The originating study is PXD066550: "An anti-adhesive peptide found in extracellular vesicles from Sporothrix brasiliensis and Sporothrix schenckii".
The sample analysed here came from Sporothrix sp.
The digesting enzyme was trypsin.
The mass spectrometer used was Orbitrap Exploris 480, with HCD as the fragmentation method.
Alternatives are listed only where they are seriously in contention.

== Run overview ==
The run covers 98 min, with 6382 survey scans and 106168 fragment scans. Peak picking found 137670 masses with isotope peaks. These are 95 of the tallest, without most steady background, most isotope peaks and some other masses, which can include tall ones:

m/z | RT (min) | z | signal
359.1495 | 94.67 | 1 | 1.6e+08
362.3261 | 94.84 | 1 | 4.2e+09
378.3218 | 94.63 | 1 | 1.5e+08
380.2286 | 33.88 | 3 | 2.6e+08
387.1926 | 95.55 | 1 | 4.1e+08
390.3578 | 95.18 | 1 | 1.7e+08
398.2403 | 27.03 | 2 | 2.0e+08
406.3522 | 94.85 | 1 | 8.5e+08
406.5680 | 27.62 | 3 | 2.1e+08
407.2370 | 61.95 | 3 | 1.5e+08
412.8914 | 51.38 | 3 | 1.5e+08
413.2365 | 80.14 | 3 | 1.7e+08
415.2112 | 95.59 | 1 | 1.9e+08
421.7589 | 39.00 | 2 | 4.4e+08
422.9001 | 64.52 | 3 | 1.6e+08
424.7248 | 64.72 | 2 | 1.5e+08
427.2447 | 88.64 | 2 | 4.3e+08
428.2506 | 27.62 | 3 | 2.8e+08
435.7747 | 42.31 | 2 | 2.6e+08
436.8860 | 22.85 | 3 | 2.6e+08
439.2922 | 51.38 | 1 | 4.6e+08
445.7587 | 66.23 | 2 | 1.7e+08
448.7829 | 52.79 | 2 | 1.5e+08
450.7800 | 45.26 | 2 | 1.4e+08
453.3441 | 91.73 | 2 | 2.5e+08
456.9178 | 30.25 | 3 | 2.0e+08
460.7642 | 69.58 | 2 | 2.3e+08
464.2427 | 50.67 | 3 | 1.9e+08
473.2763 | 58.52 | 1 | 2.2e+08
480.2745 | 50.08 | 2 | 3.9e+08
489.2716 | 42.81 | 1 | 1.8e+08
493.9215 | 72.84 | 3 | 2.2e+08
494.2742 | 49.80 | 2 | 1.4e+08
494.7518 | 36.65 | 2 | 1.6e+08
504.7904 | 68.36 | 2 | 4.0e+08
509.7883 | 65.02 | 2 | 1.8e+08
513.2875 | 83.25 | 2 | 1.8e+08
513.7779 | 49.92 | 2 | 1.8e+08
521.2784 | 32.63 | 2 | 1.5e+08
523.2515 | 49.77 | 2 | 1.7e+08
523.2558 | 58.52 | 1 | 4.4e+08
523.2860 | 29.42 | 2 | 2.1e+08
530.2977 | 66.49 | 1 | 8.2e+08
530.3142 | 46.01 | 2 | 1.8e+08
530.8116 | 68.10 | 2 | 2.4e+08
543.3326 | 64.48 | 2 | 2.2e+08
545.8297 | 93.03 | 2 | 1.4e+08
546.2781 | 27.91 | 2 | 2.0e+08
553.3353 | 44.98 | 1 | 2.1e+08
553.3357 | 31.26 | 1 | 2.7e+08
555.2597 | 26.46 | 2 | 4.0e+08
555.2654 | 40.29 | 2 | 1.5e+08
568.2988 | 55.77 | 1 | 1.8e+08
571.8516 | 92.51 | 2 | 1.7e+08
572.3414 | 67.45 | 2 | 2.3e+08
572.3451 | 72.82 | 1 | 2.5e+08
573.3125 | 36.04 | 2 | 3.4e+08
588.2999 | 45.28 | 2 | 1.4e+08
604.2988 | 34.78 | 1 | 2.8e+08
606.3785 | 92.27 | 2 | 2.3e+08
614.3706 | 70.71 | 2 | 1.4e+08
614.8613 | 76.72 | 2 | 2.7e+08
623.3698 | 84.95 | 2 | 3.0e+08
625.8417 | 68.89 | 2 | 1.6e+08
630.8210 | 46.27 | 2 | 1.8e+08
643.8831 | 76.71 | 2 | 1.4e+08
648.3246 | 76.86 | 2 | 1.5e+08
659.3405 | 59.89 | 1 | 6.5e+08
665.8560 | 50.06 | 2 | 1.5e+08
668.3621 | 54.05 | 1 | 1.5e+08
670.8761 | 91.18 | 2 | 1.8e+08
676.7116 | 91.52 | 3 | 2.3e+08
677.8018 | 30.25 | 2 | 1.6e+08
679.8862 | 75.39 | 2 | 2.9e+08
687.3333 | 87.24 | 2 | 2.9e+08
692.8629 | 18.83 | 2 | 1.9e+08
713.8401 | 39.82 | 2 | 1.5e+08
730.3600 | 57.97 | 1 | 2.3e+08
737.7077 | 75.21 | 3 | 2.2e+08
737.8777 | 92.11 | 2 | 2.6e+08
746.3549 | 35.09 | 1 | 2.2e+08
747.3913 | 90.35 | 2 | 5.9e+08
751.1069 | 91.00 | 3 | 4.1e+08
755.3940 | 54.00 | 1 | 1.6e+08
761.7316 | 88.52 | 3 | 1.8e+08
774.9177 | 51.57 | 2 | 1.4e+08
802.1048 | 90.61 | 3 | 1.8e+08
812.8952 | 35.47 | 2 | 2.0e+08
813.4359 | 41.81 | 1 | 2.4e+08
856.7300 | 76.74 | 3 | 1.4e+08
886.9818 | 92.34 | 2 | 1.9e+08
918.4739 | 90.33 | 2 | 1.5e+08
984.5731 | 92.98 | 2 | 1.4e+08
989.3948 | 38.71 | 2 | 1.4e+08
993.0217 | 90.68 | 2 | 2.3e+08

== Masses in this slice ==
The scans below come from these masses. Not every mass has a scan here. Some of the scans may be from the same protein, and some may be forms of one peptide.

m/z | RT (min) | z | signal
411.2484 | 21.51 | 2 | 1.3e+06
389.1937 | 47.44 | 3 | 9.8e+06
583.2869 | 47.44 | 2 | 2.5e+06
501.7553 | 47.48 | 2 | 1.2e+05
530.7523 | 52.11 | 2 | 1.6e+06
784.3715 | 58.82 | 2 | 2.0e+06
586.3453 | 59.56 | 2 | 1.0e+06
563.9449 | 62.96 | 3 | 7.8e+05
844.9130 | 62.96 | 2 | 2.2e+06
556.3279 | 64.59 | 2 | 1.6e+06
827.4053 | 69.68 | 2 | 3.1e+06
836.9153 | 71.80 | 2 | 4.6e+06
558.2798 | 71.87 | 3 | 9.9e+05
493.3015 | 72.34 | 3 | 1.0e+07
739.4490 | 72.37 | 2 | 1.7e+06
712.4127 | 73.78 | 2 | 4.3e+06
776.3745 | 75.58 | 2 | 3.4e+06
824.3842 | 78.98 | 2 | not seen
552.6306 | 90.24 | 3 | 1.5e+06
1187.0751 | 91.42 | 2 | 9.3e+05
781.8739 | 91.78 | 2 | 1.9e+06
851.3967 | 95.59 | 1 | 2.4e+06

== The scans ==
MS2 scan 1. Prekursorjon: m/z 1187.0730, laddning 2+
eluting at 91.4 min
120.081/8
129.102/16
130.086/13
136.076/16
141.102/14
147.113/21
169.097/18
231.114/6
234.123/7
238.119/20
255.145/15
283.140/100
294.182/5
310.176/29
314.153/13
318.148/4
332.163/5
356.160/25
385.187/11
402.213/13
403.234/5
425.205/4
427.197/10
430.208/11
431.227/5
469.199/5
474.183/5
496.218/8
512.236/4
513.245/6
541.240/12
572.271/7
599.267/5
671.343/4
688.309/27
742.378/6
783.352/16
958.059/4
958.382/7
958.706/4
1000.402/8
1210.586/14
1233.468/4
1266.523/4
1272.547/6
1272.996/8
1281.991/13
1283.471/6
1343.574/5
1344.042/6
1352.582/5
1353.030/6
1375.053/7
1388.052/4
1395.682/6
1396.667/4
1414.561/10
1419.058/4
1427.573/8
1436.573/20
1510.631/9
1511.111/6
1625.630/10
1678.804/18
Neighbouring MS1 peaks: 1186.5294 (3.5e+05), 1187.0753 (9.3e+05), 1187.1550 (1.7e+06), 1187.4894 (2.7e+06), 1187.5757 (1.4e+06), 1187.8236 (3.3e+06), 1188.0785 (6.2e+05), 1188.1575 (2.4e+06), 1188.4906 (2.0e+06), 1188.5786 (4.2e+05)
Peak annotations: 147.113 y1 +K, 294.182 y2 +F, 572.271 y4 +YD, 671.343 y5 +V, 742.378 y6 +A, 1210.586 y10, 1395.682 y13 +GGA, 1678.804 y16 +PAN[Deamidated], 129.102 y1-H2O, 130.086 y1-NH3, 120.081 Imm-F, 136.076 Imm-Y
Best match: LSM[Oxidation]VFTPAN[Deamidated]GGAPEEIAVYDFK
ID confidence: 90%
Close rivals: -
From: Isocitrate dehydrogenase [NADP] (IDP2, A0ABP0DL58, Sporothrix epigloea)

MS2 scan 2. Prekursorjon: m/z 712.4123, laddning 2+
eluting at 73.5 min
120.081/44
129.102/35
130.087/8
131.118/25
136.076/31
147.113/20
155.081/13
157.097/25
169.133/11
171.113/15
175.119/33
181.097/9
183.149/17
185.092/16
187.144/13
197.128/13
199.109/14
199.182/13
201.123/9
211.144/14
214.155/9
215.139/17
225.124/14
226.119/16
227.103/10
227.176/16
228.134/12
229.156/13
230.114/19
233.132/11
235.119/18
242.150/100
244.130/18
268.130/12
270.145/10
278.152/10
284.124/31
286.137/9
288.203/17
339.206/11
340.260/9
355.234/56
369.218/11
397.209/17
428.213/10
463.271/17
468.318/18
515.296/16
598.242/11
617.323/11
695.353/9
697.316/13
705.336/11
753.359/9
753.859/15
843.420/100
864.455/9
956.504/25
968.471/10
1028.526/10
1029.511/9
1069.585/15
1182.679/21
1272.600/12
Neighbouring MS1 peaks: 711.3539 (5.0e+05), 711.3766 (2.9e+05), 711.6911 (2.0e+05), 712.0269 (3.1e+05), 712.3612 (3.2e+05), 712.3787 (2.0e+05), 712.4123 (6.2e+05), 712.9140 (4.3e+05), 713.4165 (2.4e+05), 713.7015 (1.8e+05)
Peak annotations: 147.113 y1 +K, 617.323 y6, 843.420 y8 +PE, 956.504 y9 +L, 1069.585 y10 +L, 1182.679 y11 +I, 242.150 b2 +LQ, 355.234 b3 +I, 468.318 b4 +L, 129.102 y1-H2O, 130.087 y1-NH3, 229.156 y2-NH3, 225.124 b2-NH3, 214.155 a2, 284.124 internal PEG, 340.260 internal ILL, 397.209 internal LPEG, 598.242 internal PEGAEN
Best match: LQILLPEGAENVK
ID confidence: 99%
Close rivals: -
From: Dolichyl-diphosphooligosaccharide--protein glycosyltransferase subunit 1 (OST1, A0ABP0BGZ3, Sporothrix eucalyptigena)

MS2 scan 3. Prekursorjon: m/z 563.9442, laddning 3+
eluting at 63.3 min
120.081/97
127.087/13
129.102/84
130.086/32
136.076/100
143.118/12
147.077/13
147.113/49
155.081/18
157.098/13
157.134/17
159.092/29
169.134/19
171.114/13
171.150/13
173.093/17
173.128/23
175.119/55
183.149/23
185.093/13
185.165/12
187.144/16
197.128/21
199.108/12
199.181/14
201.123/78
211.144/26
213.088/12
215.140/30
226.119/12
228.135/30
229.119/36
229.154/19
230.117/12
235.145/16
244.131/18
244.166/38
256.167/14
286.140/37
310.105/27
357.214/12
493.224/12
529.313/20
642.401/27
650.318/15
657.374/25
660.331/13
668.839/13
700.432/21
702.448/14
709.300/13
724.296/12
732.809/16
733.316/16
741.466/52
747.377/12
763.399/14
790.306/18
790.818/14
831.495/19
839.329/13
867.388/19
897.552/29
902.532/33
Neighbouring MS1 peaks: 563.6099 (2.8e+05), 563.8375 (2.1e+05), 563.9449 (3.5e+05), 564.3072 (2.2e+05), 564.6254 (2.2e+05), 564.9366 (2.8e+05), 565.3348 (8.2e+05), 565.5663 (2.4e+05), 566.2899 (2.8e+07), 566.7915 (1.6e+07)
Peak annotations: 175.119 y1 +R, 724.296 y6, 839.329 y7 +D, 171.150 a2
Best match: VVNPVVELDGDEM[Oxidation]TR with an M+1 precursor
ID confidence: 45%
Close rivals: -
From: Isocitrate dehydrogenase [NADP] (IDP2, A0ABP0DL58, Sporothrix epigloea), if the peptide is right

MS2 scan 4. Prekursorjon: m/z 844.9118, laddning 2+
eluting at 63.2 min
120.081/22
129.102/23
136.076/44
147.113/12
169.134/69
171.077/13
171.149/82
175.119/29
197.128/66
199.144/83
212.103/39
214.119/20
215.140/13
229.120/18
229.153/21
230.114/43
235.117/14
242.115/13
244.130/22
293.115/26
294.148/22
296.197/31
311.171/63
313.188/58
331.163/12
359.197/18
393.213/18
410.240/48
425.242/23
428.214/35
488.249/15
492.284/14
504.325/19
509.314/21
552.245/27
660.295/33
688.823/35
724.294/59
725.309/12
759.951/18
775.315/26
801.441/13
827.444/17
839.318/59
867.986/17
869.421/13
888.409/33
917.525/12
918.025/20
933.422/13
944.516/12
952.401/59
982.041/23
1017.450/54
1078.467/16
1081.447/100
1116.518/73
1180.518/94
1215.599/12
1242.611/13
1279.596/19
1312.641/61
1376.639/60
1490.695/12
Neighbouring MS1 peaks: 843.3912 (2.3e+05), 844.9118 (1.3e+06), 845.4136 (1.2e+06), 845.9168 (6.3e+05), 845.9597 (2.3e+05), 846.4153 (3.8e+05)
Peak annotations: 175.119 y1 +R, 552.245 y4 +EM[Oxidation]T, 724.294 y6 +GD, 839.318 y7 +D, 952.401 y8 +L, 1081.447 y9 +E, 1180.518 y10 +V, 1279.596 y11 +V, 1376.639 y12 +P, 688.823 y12++, 199.144 b2 +VV, 313.188 b3 +N, 410.240 b4 +P, 509.314 b5 +V, 488.249 y4-CH4SO, 660.295 y6-CH4SO, 888.409 y8-CH4SO, 1017.450 y9-CH4SO, 1116.518 y10-CH4SO, 1312.641 y12-CH4SO, 393.213 b4-NH3, 492.284 b5-NH3, 171.149 a2, 169.134 internal PV-CO, 197.128 internal PV, 212.103 internal NP, 214.119 internal VN, 229.120 internal VE, 296.197 internal PVV, 311.171 internal VNP, 425.242 internal PVVE
Best match: VVNPVVELDGDEM[Oxidation]TR
ID confidence: 99%
Close rivals: -
From: Isocitrate dehydrogenase [NADP] (IDP2, A0ABP0DL58, Sporothrix epigloea)

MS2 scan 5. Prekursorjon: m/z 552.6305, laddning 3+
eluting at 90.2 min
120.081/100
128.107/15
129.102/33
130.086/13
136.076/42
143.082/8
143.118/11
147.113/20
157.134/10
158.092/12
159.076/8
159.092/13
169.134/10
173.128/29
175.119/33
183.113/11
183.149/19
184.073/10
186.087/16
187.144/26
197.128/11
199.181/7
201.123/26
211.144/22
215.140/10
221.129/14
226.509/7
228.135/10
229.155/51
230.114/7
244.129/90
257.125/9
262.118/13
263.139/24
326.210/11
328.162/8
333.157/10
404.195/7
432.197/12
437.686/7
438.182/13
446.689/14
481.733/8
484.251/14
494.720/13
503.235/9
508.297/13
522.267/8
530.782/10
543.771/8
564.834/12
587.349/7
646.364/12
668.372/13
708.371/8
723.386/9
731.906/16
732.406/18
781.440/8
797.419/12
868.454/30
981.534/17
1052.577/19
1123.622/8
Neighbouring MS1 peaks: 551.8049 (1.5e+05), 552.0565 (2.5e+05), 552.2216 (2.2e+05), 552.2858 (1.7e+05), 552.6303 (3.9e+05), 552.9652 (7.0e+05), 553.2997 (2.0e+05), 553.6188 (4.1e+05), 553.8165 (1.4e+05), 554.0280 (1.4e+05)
Peak annotations: 147.113 y1 +K, 484.251 y4 +HEA, 668.372 y6 +AL, 797.419 y7 +E, 868.454 y8 +A, 981.534 y9 +I, 1052.577 y10 +A, 1123.622 y11 +A, 201.123 b2 +VT, 129.102 y1-H2O, 130.086 y1-NH3, 183.113 b2-H2O, 173.128 a2, 257.125 internal NAA, 328.162 internal NAAA, 333.157 internal FNA, 404.195 internal FNAA, 120.081 Imm-F
Best match: VTFNAAAIAEALHEAK
ID confidence: 99%
Close rivals: -
From: a variant or close relative of Glutathione reductase (GLR1, A0ABP0CCT4, Sporothrix eucalyptigena)

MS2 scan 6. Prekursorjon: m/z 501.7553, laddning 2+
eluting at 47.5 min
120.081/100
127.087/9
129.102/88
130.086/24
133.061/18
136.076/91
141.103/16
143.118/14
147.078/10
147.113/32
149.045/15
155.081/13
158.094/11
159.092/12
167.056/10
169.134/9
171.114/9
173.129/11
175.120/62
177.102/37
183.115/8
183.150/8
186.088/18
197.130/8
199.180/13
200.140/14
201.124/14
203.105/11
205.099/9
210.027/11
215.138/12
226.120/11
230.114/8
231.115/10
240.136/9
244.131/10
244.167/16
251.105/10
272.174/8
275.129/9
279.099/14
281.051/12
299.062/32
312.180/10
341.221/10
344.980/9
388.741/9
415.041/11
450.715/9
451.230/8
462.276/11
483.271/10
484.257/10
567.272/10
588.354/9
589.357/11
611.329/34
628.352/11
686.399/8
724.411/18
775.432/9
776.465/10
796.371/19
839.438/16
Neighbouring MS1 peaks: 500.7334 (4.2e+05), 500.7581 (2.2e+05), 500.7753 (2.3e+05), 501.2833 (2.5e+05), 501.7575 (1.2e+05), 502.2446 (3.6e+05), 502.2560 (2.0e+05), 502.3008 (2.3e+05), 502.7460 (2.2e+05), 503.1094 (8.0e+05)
Peak annotations: 175.120 y1 +R, 312.180 y2 +H, 611.329 y5 +GLE, 724.411 y6 +L, 839.438 y7 +D, 279.099 b2 +YD, 158.094 y1-NH3, 251.105 a2, 136.076 Imm-Y
Best match: YDLGLEHR
ID confidence: 98%
Close rivals: -
From: Isocitrate dehydrogenase [NADP] (IDP2, A0ABP0DL58, Sporothrix epigloea)

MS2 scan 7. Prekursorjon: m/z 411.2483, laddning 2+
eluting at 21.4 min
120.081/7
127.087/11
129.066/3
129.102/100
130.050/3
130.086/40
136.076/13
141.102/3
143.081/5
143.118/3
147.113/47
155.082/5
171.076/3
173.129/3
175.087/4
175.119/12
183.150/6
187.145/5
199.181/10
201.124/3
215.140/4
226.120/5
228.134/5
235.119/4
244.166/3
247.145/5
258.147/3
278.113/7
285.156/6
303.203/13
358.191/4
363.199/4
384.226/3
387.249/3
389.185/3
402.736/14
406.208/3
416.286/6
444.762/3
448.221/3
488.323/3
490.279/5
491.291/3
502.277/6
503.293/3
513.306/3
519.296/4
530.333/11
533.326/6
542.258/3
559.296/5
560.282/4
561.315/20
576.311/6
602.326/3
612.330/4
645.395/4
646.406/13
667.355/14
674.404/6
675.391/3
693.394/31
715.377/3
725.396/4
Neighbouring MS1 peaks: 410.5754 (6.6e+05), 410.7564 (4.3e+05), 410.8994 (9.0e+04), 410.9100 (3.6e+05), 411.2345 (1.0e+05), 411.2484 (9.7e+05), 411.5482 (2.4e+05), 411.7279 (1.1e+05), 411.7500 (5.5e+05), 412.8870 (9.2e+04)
Peak annotations: 147.113 y1 +K, 303.203 y3 +GV, 530.333 y5 +QV, 693.394 y6 +Y, 519.296 b4, 576.311 b5 +G, 675.391 b6 +V, 129.102 y1-H2O, 130.086 y1-NH3, 513.306 y5-NH3, 559.296 b5-NH3, 402.736 p-NH3++, 285.156 internal QVG, 384.226 internal QVGV, 448.221 internal YQVG, 136.076 Imm-Y
Best match: KYQVGVK
ID confidence: 98%
Close rivals: -
From: Isocitrate dehydrogenase [NADP] (IDP2, A0ABP0DL58, Sporothrix epigloea)

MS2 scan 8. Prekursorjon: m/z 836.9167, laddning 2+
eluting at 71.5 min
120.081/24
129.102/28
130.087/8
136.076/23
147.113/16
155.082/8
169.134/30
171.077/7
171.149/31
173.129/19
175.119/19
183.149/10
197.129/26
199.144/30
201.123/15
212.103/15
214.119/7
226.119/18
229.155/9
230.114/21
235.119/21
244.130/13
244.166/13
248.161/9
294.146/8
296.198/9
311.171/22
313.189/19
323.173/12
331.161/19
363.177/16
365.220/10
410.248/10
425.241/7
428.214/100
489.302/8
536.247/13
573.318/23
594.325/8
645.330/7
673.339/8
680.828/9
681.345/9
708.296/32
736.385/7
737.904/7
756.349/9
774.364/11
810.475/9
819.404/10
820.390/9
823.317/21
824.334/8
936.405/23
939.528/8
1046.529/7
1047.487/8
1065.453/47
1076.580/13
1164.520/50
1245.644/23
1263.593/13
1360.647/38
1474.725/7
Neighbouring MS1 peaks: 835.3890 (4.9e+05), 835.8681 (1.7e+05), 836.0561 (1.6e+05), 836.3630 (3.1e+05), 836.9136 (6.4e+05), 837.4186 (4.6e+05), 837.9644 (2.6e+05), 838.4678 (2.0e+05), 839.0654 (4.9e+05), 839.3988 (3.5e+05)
Compared with scan 4, the neutral mass is about 15.99 Da lighter. Shared peaks include that scan's b2, b3, b4 and y1. Shifted by that mass: scan 4's y4 to 536.247, y6 to 708.296, y7 to 823.317, y8 to 936.405, y9 to 1065.453.
Peak annotations: 175.119 y1 +R, 536.247 y4 +EMT, 708.296 y6 +GD, 823.317 y7 +D, 936.405 y8 +L, 1065.453 y9 +E, 1164.520 y10 +V, 1263.593 y11 +V, 1360.647 y12 +P, 680.828 y12++, 199.144 b2 +VV, 313.189 b3 +N, 410.248 b4 +P, 171.149 a2, 296.198 internal PVV, 311.171 internal VNP, 425.241 internal PVVE
Best match: VVNPVVELDGDEMTR
ID confidence: 99%
Close rivals: -
From: Isocitrate dehydrogenase [NADP] (IDP2, A0ABP0DL58, Sporothrix epigloea)

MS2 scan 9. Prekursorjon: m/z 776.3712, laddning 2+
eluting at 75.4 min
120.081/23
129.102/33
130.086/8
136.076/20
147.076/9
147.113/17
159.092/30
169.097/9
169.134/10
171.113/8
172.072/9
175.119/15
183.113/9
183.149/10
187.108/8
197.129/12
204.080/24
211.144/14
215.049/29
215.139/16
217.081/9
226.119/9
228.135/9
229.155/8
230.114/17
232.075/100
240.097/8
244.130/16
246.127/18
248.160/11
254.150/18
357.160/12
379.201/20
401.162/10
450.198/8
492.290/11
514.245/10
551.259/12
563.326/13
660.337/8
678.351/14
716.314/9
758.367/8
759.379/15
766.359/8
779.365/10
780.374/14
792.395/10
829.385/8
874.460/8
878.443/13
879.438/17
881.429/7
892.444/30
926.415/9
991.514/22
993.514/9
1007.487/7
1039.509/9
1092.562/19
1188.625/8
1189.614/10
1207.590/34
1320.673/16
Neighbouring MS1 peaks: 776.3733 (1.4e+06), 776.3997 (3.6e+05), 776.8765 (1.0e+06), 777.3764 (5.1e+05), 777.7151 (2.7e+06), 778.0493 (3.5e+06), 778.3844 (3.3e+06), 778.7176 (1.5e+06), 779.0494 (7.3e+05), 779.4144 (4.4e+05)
Peak annotations: 147.113 y1 +K, 248.160 y2 +T, 379.201 y3 +M, 492.290 y4 +I, 563.326 y5 +A, 678.351 y6 +D, 892.444 y8 +DV, 991.514 y9 +V, 1092.562 y10 +T, 1207.590 y11 +D, 1320.673 y12 +I, 232.075 b2 +AC[Carbamidomethyl], 129.102 y1-H2O, 130.086 y1-NH3, 660.337 y6-H2O, 204.080 a2
Best match: AC[Carbamidomethyl]IDTVDVDAIMTK
ID confidence: 99%
Close rivals: -
From: Isocitrate dehydrogenase [NADP] (IDP2, A0ABP0DL58, Sporothrix epigloea)

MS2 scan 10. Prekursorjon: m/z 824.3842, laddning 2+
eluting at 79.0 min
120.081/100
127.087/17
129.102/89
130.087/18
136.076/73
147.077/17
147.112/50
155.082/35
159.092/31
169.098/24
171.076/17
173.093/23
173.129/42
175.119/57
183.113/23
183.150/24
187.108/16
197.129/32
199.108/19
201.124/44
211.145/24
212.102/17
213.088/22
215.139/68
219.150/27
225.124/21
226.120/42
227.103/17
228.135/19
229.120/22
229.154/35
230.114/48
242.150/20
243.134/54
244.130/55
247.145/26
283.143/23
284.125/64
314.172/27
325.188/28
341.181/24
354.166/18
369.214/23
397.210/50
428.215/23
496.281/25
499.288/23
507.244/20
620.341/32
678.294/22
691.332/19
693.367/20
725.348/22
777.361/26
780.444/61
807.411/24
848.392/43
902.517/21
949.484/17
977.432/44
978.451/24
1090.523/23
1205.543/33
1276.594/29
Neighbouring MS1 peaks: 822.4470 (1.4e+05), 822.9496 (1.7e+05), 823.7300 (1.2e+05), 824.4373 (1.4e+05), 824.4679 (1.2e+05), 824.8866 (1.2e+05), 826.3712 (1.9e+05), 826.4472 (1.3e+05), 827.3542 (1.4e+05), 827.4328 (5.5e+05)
Peak annotations: 175.119 y1 +R, 678.294 y5, 777.361 y6 +V, 848.392 y7 +A, 977.432 y8 +E, 1090.523 y9 +L, 1205.543 y10 +D, 1276.594 y11 +A, 243.134 b2 +EL, 225.124 b2-H2O, 354.166 b3-H2O, 215.139 a2, 314.172 internal LEA, 428.215 internal EAVQ
Best match: ELEADLEAVQEMDR
ID confidence: 99%
Close rivals: -
From: Transcriptional regulator (SEUCBS140593_002131, A0ABP0B3Z6, Sporothrix eucalyptigena)

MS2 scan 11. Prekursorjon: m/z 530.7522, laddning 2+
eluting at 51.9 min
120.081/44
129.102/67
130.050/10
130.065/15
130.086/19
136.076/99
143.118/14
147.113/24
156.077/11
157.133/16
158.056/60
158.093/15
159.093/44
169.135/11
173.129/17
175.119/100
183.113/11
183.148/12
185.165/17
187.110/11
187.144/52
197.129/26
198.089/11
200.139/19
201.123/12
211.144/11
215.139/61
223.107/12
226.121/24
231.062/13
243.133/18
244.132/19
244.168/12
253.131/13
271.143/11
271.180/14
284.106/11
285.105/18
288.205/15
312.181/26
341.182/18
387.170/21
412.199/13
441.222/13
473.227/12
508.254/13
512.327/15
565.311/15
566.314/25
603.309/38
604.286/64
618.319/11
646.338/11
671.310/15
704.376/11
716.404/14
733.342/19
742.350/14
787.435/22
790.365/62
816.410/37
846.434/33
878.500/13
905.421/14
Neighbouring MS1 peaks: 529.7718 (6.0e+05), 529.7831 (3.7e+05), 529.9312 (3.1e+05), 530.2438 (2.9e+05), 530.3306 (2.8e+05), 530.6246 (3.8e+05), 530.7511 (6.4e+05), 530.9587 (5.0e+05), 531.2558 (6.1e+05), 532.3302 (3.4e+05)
Peak annotations: 175.119 y1 +R, 312.181 y2 +H, 441.222 y3 +E, 604.286 y4 +Y, 790.365 y5 +W, 158.056 b1 +[Carbamyl]-N, 271.143 b2 +I, 158.093 y1-NH3, 387.170 y5-NH3++, 253.131 b2-H2O, 136.076 Imm-Y, 159.093 Imm-W
Best match: [Carbamyl]-NIWYEHR
ID confidence: 85%
Close rivals: -
From: a variant or close relative of Isocitrate dehydrogenase [NADP] (IDP2, A0ABP0DL58, Sporothrix epigloea)

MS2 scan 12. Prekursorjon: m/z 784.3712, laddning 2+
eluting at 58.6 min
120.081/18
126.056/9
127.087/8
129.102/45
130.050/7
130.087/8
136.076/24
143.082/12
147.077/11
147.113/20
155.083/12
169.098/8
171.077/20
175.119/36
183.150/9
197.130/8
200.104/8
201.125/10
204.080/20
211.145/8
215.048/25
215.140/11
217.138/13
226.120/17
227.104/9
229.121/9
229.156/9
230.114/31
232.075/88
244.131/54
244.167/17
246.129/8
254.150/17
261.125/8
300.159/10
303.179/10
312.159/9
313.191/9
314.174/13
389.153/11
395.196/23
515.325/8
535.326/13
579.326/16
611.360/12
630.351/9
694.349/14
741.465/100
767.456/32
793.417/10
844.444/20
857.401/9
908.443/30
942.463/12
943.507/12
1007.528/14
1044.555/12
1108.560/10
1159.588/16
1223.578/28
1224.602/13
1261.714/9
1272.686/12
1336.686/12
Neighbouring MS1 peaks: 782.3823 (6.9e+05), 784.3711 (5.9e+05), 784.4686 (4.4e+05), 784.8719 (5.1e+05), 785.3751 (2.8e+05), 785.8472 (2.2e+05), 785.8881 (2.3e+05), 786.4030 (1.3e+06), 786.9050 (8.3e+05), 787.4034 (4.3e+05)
Compared with scan 9, this peptide measures about 16.00 Da heavier. Recurring here: that scan's b2 and y1. Moved by the same mass: that scan's y3 to 395.196, y5 to 579.326, y6 to 694.349, y8 to 908.443, y9 to 1007.528.
Peak annotations: 147.113 y1 +K, 395.196 y3 +M[Oxidation]T, 579.326 y5 +AI, 694.349 y6 +D, 793.417 y7 +V, 908.443 y8 +D, 1007.528 y9 +V, 1108.560 y10 +T, 1223.578 y11 +D, 1336.686 y12 +I, 232.075 b2 +AC[Carbamidomethyl], 129.102 y1-H2O, 130.087 y1-NH3, 630.351 y6-CH4SO, 844.444 y8-CH4SO, 1044.555 y10-CH4SO, 1159.588 y11-CH4SO, 204.080 a2, 300.159 internal DAI, 314.174 internal VDV, 389.153 internal C[Carbamidomethyl]ID
Best match: AC[Carbamidomethyl]IDTVDVDAIM[Oxidation]TK
ID confidence: 99%
Close rivals: -
From: Isocitrate dehydrogenase [NADP] (IDP2, A0ABP0DL58, Sporothrix epigloea)

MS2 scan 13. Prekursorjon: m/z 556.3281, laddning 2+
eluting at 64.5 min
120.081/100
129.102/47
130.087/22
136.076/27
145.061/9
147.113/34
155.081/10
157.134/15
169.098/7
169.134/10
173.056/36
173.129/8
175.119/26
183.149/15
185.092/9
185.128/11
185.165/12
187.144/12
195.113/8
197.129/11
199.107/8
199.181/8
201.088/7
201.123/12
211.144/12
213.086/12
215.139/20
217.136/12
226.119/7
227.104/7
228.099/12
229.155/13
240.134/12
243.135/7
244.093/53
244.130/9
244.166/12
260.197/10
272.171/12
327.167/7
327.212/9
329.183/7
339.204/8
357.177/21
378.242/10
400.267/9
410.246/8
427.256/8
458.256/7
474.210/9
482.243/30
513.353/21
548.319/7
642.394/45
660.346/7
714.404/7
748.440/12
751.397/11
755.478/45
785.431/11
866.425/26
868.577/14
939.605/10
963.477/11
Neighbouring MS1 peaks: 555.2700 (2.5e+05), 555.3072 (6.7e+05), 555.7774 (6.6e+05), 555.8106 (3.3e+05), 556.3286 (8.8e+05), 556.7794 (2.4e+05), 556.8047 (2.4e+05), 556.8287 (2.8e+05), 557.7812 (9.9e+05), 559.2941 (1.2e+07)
Peak annotations: 175.119 y1 +R, 272.171 y2 +P, 400.267 y3 +K, 513.353 y4 +I, 642.394 y5 +E, 755.478 y6 +L, 378.242 y6++, 939.605 y8 +AL, 173.056 b1 +[Carbamyl]-E, 244.093 b2 +A, 357.177 b3 +L, 145.061 a1, 329.183 a3, 427.256 internal ALLE
Best match: [Carbamyl]-EALLEIKPR
ID confidence: 90%
Close rivals: -
From: Dolichyl-diphosphooligosaccharide--protein glycosyltransferase subunit 1 (OST1, A0ABP0BGZ3, Sporothrix eucalyptigena)

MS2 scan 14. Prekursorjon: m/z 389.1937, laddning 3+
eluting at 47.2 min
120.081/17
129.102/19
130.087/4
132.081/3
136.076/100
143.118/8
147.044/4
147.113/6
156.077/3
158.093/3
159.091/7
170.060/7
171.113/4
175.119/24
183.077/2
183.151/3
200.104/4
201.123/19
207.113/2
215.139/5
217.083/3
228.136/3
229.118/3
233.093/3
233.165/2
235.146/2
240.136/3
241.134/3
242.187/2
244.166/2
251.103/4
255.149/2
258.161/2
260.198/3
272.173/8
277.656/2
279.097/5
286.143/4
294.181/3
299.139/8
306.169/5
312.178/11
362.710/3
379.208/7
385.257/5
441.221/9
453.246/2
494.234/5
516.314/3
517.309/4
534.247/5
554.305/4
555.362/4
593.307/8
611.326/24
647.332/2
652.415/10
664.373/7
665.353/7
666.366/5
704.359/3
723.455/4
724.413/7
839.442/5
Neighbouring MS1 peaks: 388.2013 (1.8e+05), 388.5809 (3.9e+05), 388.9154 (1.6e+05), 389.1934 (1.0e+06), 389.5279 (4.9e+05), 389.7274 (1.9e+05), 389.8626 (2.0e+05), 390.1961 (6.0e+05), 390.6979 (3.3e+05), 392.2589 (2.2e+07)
Compared with scan 6, this peptide measures about 163.06 Da heavier. The peaks in common include that scan's y1, y2, y5, y6 and y7.
Peak annotations: 175.119 y1 +R, 312.178 y2 +H, 441.221 y3 +E, 554.305 y4 +L, 277.656 y4++, 611.326 y5 +G, 306.169 y5++, 724.413 y6 +L, 362.710 y6++, 839.442 y7 +D, 158.093 y1-NH3, 299.139 a2, 143.118 internal LG-CO, 171.113 internal LG, 201.123 internal DL-CO, 229.118 internal DL, 251.103 internal YD-CO, 279.097 internal YD, 136.076 Imm-Y
Best match: YYDLGLEHR
ID confidence: 99%
Close rivals: -
From: Isocitrate dehydrogenase [NADP] (IDP2, A0ABP0DL58, Sporothrix epigloea)

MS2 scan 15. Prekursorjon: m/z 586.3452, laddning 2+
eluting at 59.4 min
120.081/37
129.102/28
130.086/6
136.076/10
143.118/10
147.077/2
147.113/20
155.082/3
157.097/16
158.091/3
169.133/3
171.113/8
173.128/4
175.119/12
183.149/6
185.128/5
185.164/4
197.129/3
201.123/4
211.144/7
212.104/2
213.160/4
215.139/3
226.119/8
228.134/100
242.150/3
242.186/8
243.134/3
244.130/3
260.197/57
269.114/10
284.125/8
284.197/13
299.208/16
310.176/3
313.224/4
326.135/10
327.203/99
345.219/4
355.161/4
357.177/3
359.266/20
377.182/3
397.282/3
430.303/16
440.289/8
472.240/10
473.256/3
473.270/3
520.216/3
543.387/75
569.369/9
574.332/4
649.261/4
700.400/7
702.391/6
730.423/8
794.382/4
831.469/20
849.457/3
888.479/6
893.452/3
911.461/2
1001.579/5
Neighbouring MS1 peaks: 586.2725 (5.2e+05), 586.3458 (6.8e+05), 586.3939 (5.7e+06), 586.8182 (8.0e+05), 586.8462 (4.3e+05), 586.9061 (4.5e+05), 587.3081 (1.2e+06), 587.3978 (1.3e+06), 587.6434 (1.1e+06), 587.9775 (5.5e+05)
Peak annotations: 175.119 y1 +R, 730.423 y8, 831.469 y9 +T, 1001.579 y11 +GI, 171.113 b2 +VA, 228.134 b3 +G, 158.091 y1-NH3, 143.118 a2, 242.150 internal AGI
Best match: VAGITGGLTGIGR
ID confidence: 98%
Close rivals: -
From: L-rhamnose-1-dehydrogenase (DHG2, A0ABP0BHQ9, Sporothrix eucalyptigena)

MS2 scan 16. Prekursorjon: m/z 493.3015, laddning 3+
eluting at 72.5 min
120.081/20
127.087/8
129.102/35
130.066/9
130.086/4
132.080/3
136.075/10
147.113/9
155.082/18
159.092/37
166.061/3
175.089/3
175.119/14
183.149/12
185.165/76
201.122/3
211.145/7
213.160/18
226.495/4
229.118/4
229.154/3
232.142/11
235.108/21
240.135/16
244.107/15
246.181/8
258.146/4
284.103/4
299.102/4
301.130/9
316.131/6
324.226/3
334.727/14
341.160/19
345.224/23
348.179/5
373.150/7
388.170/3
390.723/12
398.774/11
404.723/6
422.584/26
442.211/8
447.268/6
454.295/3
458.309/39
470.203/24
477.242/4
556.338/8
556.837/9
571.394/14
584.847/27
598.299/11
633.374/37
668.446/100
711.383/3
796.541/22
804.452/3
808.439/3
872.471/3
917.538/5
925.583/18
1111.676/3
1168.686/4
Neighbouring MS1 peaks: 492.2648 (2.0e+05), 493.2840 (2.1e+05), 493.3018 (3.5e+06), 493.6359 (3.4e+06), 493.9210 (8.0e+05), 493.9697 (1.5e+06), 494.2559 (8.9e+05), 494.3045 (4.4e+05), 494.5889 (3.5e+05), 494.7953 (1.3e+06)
Peak annotations: 175.119 y1 +R, 232.142 y2 +G, 345.224 y3 +I, 458.309 y4 +I, 571.394 y5 +I, 668.446 y6 +P, 334.727 y6++, 796.541 y7 +K, 398.774 y7++, 925.583 y8 +E, 556.338 y9++ +W, 1168.686 y10 +G, 584.847 y10++, 633.374 y11++ +P, 422.584 y11+++, 213.160 b2 +LV, 454.295 y8-H2O++, 185.165 a2, 127.087 internal PG-CO, 155.082 internal PG, 183.149 internal PI-CO, 211.145 internal PI, 240.135 internal EK-H2O, 244.107 internal GW, 258.146 internal EK, 316.131 internal WE, 324.226 internal PII, 341.160 internal PGW, 373.150 internal GWE, 470.203 internal PGWE, 598.299 internal PGWEK, 159.092 Imm-W, 556.837 y9++ M+1
Best match: LVPGWEKPIIIGR
ID confidence: 99%
Close rivals: -
From: Isocitrate dehydrogenase [NADP] (IDP2, A0ABP0DL58, Sporothrix epigloea)

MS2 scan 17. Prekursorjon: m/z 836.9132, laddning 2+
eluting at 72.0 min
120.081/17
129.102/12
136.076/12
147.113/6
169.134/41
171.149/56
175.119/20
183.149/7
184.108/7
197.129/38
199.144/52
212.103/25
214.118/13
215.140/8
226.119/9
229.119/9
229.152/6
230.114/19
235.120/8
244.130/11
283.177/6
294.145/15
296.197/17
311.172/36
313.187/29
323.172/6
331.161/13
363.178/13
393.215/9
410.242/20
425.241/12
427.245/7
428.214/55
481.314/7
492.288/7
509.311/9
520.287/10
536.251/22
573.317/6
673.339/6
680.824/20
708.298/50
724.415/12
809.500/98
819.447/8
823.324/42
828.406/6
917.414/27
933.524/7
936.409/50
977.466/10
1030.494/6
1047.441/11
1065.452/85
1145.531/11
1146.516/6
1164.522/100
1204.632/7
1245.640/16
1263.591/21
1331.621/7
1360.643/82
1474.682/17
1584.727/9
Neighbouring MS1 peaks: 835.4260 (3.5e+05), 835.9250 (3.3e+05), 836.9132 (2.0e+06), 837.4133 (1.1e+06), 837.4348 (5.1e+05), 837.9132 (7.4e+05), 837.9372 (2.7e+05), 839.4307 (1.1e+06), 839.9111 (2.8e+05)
The same precursor as scan 8. The peaks in common include that scan's y6, y7, y8, y9, y10, y11, y12 and y12++.
Peak annotations: 175.119 y1 +R, 536.251 y4 +EMT, 708.298 y6 +GD, 823.324 y7 +D, 936.409 y8 +L, 1065.452 y9 +E, 1164.522 y10 +V, 1263.591 y11 +V, 1360.643 y12 +P, 680.824 y12++, 1474.682 y13 +N, 199.144 b2 +VV, 313.187 b3 +N, 410.242 b4 +P, 509.311 b5 +V, 1047.441 y9-H2O, 1146.516 y10-H2O, 393.215 b4-NH3, 171.149 a2, 481.314 a5, 828.406 p-NH3++, 169.134 internal PV-CO, 184.108 internal NP-CO, 197.129 internal PV, 212.103 internal NP, 214.118 internal VN, 229.119 internal VE, 296.197 internal PVV, 311.172 internal VNP, 425.241 internal PVVE
Best match: VVNPVVELDGDEMTR
ID confidence: 99%
Close rivals: -
From: Isocitrate dehydrogenase [NADP] (IDP2, A0ABP0DL58, Sporothrix epigloea)

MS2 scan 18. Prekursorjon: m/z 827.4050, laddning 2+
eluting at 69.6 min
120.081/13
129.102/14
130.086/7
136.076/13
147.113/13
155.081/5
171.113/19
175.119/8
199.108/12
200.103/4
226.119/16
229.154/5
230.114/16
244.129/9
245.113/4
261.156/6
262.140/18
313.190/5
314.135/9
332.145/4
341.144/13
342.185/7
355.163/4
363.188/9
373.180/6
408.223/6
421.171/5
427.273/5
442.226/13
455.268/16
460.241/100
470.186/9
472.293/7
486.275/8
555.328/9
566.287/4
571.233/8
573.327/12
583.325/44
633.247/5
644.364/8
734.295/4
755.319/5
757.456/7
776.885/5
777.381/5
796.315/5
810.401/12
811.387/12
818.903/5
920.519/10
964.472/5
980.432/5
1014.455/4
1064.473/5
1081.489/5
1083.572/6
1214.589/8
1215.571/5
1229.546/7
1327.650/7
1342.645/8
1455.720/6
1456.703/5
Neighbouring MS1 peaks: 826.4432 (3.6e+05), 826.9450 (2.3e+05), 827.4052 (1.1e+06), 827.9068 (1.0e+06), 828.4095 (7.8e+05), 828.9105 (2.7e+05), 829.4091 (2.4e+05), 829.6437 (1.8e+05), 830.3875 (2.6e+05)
Peak annotations: 147.113 y1 +K, 262.140 y2 +D, 644.364 y6, 757.456 y7 +L, 920.519 y8 +Y, 1083.572 y9 +Y, 1327.650 y11 +DE, 1455.720 y12 +Q, 776.885 y13++ +P, 199.108 b2 +TP, 571.233 b5 +QDE, 734.295 b6 +Y, 129.102 y1-H2O, 130.086 y1-NH3, 244.129 y2-H2O, 245.113 y2-NH3, 171.113 a2, 818.903 p-NH3++, 341.144 internal PQD, 470.186 internal PQDE, 796.315 internal PQDEYY, 136.076 Imm-Y, 777.381 y13++ M+1
Best match: TPQDEYYLTIPADK
ID confidence: 99%
Close rivals: -
From: Dolichyl-diphosphooligosaccharide--protein glycosyltransferase subunit 1 (OST1, A0ABP0BGZ3, Sporothrix eucalyptigena)

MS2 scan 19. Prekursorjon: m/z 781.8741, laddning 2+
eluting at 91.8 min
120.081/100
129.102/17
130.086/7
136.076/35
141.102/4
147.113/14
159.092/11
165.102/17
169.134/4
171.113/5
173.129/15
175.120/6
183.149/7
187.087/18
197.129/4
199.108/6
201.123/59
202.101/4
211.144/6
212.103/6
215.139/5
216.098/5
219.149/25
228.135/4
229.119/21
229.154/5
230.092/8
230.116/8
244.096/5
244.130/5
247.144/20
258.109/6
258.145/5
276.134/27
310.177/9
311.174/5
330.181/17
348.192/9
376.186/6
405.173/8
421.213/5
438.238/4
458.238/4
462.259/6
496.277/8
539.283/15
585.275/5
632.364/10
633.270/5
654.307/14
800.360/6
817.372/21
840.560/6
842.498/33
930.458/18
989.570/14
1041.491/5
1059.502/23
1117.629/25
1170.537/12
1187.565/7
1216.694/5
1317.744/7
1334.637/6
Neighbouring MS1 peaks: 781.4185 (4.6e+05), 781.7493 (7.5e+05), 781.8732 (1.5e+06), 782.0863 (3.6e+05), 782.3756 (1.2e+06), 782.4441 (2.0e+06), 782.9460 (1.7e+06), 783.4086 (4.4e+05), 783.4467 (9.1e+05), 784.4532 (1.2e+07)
Peak annotations: 147.113 y1 +K, 310.177 y2 +Y, 438.238 y3 +Q, 539.283 y4 +T, 654.307 y5 +D, 817.372 y6 +Y, 930.458 y7 +L, 1059.502 y8 +E, 1187.565 y9 +Q, 1334.637 y10 +F, 229.119 b2 +DI, 376.186 b3 +F, 129.102 y1-H2O, 130.086 y1-NH3, 421.213 y3-NH3, 1041.491 y8-H2O, 1170.537 y9-NH3, 585.275 y9-H2O++, 201.123 a2, 348.192 a3, 212.103 internal TQ-H2O, 230.116 internal TQ, 258.109 internal QE, 276.134 internal FQ, 120.081 Imm-F, 136.076 Imm-Y
Best match: DIFQELYDTQYK
ID confidence: 99%
Close rivals: -
From: a variant or close relative of Isocitrate dehydrogenase [NADP] (IDP2, A0ABP0DL58, Sporothrix epigloea)
Probably mixed in: FVTVGAFPIGIDVTK [z=2] - 247.144 b2, 462.259 y4, 632.364 y6, 842.498 y8, 989.570 y9, 1117.629 y11, 1216.694 y12, 1317.744 y13

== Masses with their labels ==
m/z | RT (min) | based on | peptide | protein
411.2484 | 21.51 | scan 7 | KYQVGVK | IDP2
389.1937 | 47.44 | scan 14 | YYDLGLEHR | IDP2
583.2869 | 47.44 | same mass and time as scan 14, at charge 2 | YYDLGLEHR | IDP2
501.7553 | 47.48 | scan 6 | YDLGLEHR | IDP2
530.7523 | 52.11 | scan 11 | [Carbamyl]-NIWYEHR | a variant or close relative of IDP2
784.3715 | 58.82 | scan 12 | AC[Carbamidomethyl]IDTVDVDAIM[Oxidation]TK | IDP2
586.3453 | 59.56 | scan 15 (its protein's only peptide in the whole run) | VAGITGGLTGIGR | DHG2 (rests on one peptide)
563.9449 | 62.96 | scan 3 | VVNPVVELDGDEM[Oxidation]TR with an M+1 precursor (only a guess) | IDP2, if the peptide is right
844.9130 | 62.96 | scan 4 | VVNPVVELDGDEM[Oxidation]TR | IDP2
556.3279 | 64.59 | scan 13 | [Carbamyl]-EALLEIKPR | OST1
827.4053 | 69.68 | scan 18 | TPQDEYYLTIPADK | OST1
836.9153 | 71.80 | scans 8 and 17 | VVNPVVELDGDEMTR | IDP2
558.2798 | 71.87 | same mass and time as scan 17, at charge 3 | VVNPVVELDGDEMTR | IDP2
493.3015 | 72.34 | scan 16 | LVPGWEKPIIIGR | IDP2
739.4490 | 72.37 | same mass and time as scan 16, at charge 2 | LVPGWEKPIIIGR | IDP2
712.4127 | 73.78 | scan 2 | LQILLPEGAENVK | OST1
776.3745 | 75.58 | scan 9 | AC[Carbamidomethyl]IDTVDVDAIMTK | IDP2
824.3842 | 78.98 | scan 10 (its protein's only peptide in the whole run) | ELEADLEAVQEMDR | Transcriptional regulator (A0ABP0B3Z6) (rests on one peptide)
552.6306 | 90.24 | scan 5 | VTFNAAAIAEALHEAK | a variant or close relative of GLR1
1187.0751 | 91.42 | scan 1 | LSM[Oxidation]VFTPAN[Deamidated]GGAPEEIAVYDFK | IDP2
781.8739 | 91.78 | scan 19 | DIFQELYDTQYK | a variant or close relative of IDP2
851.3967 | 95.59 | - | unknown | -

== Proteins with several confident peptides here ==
- Scans 1, 4, 6, 7, 8, 9, 11, 12, 14, 16, 17 and 19: 9 peptides of Isocitrate dehydrogenase [NADP] (IDP2, A0ABP0DL58, Sporothrix epigloea) or of its close relatives. Scan 3 may belong here too.
- Scans 2, 13 and 18: 3 peptides of Dolichyl-diphosphooligosaccharide--protein glycosyltransferase subunit 1 (OST1, A0ABP0BGZ3, Sporothrix eucalyptigena). These scans cover residues 62-75, 311-319 and 372-384 of its 472 residues.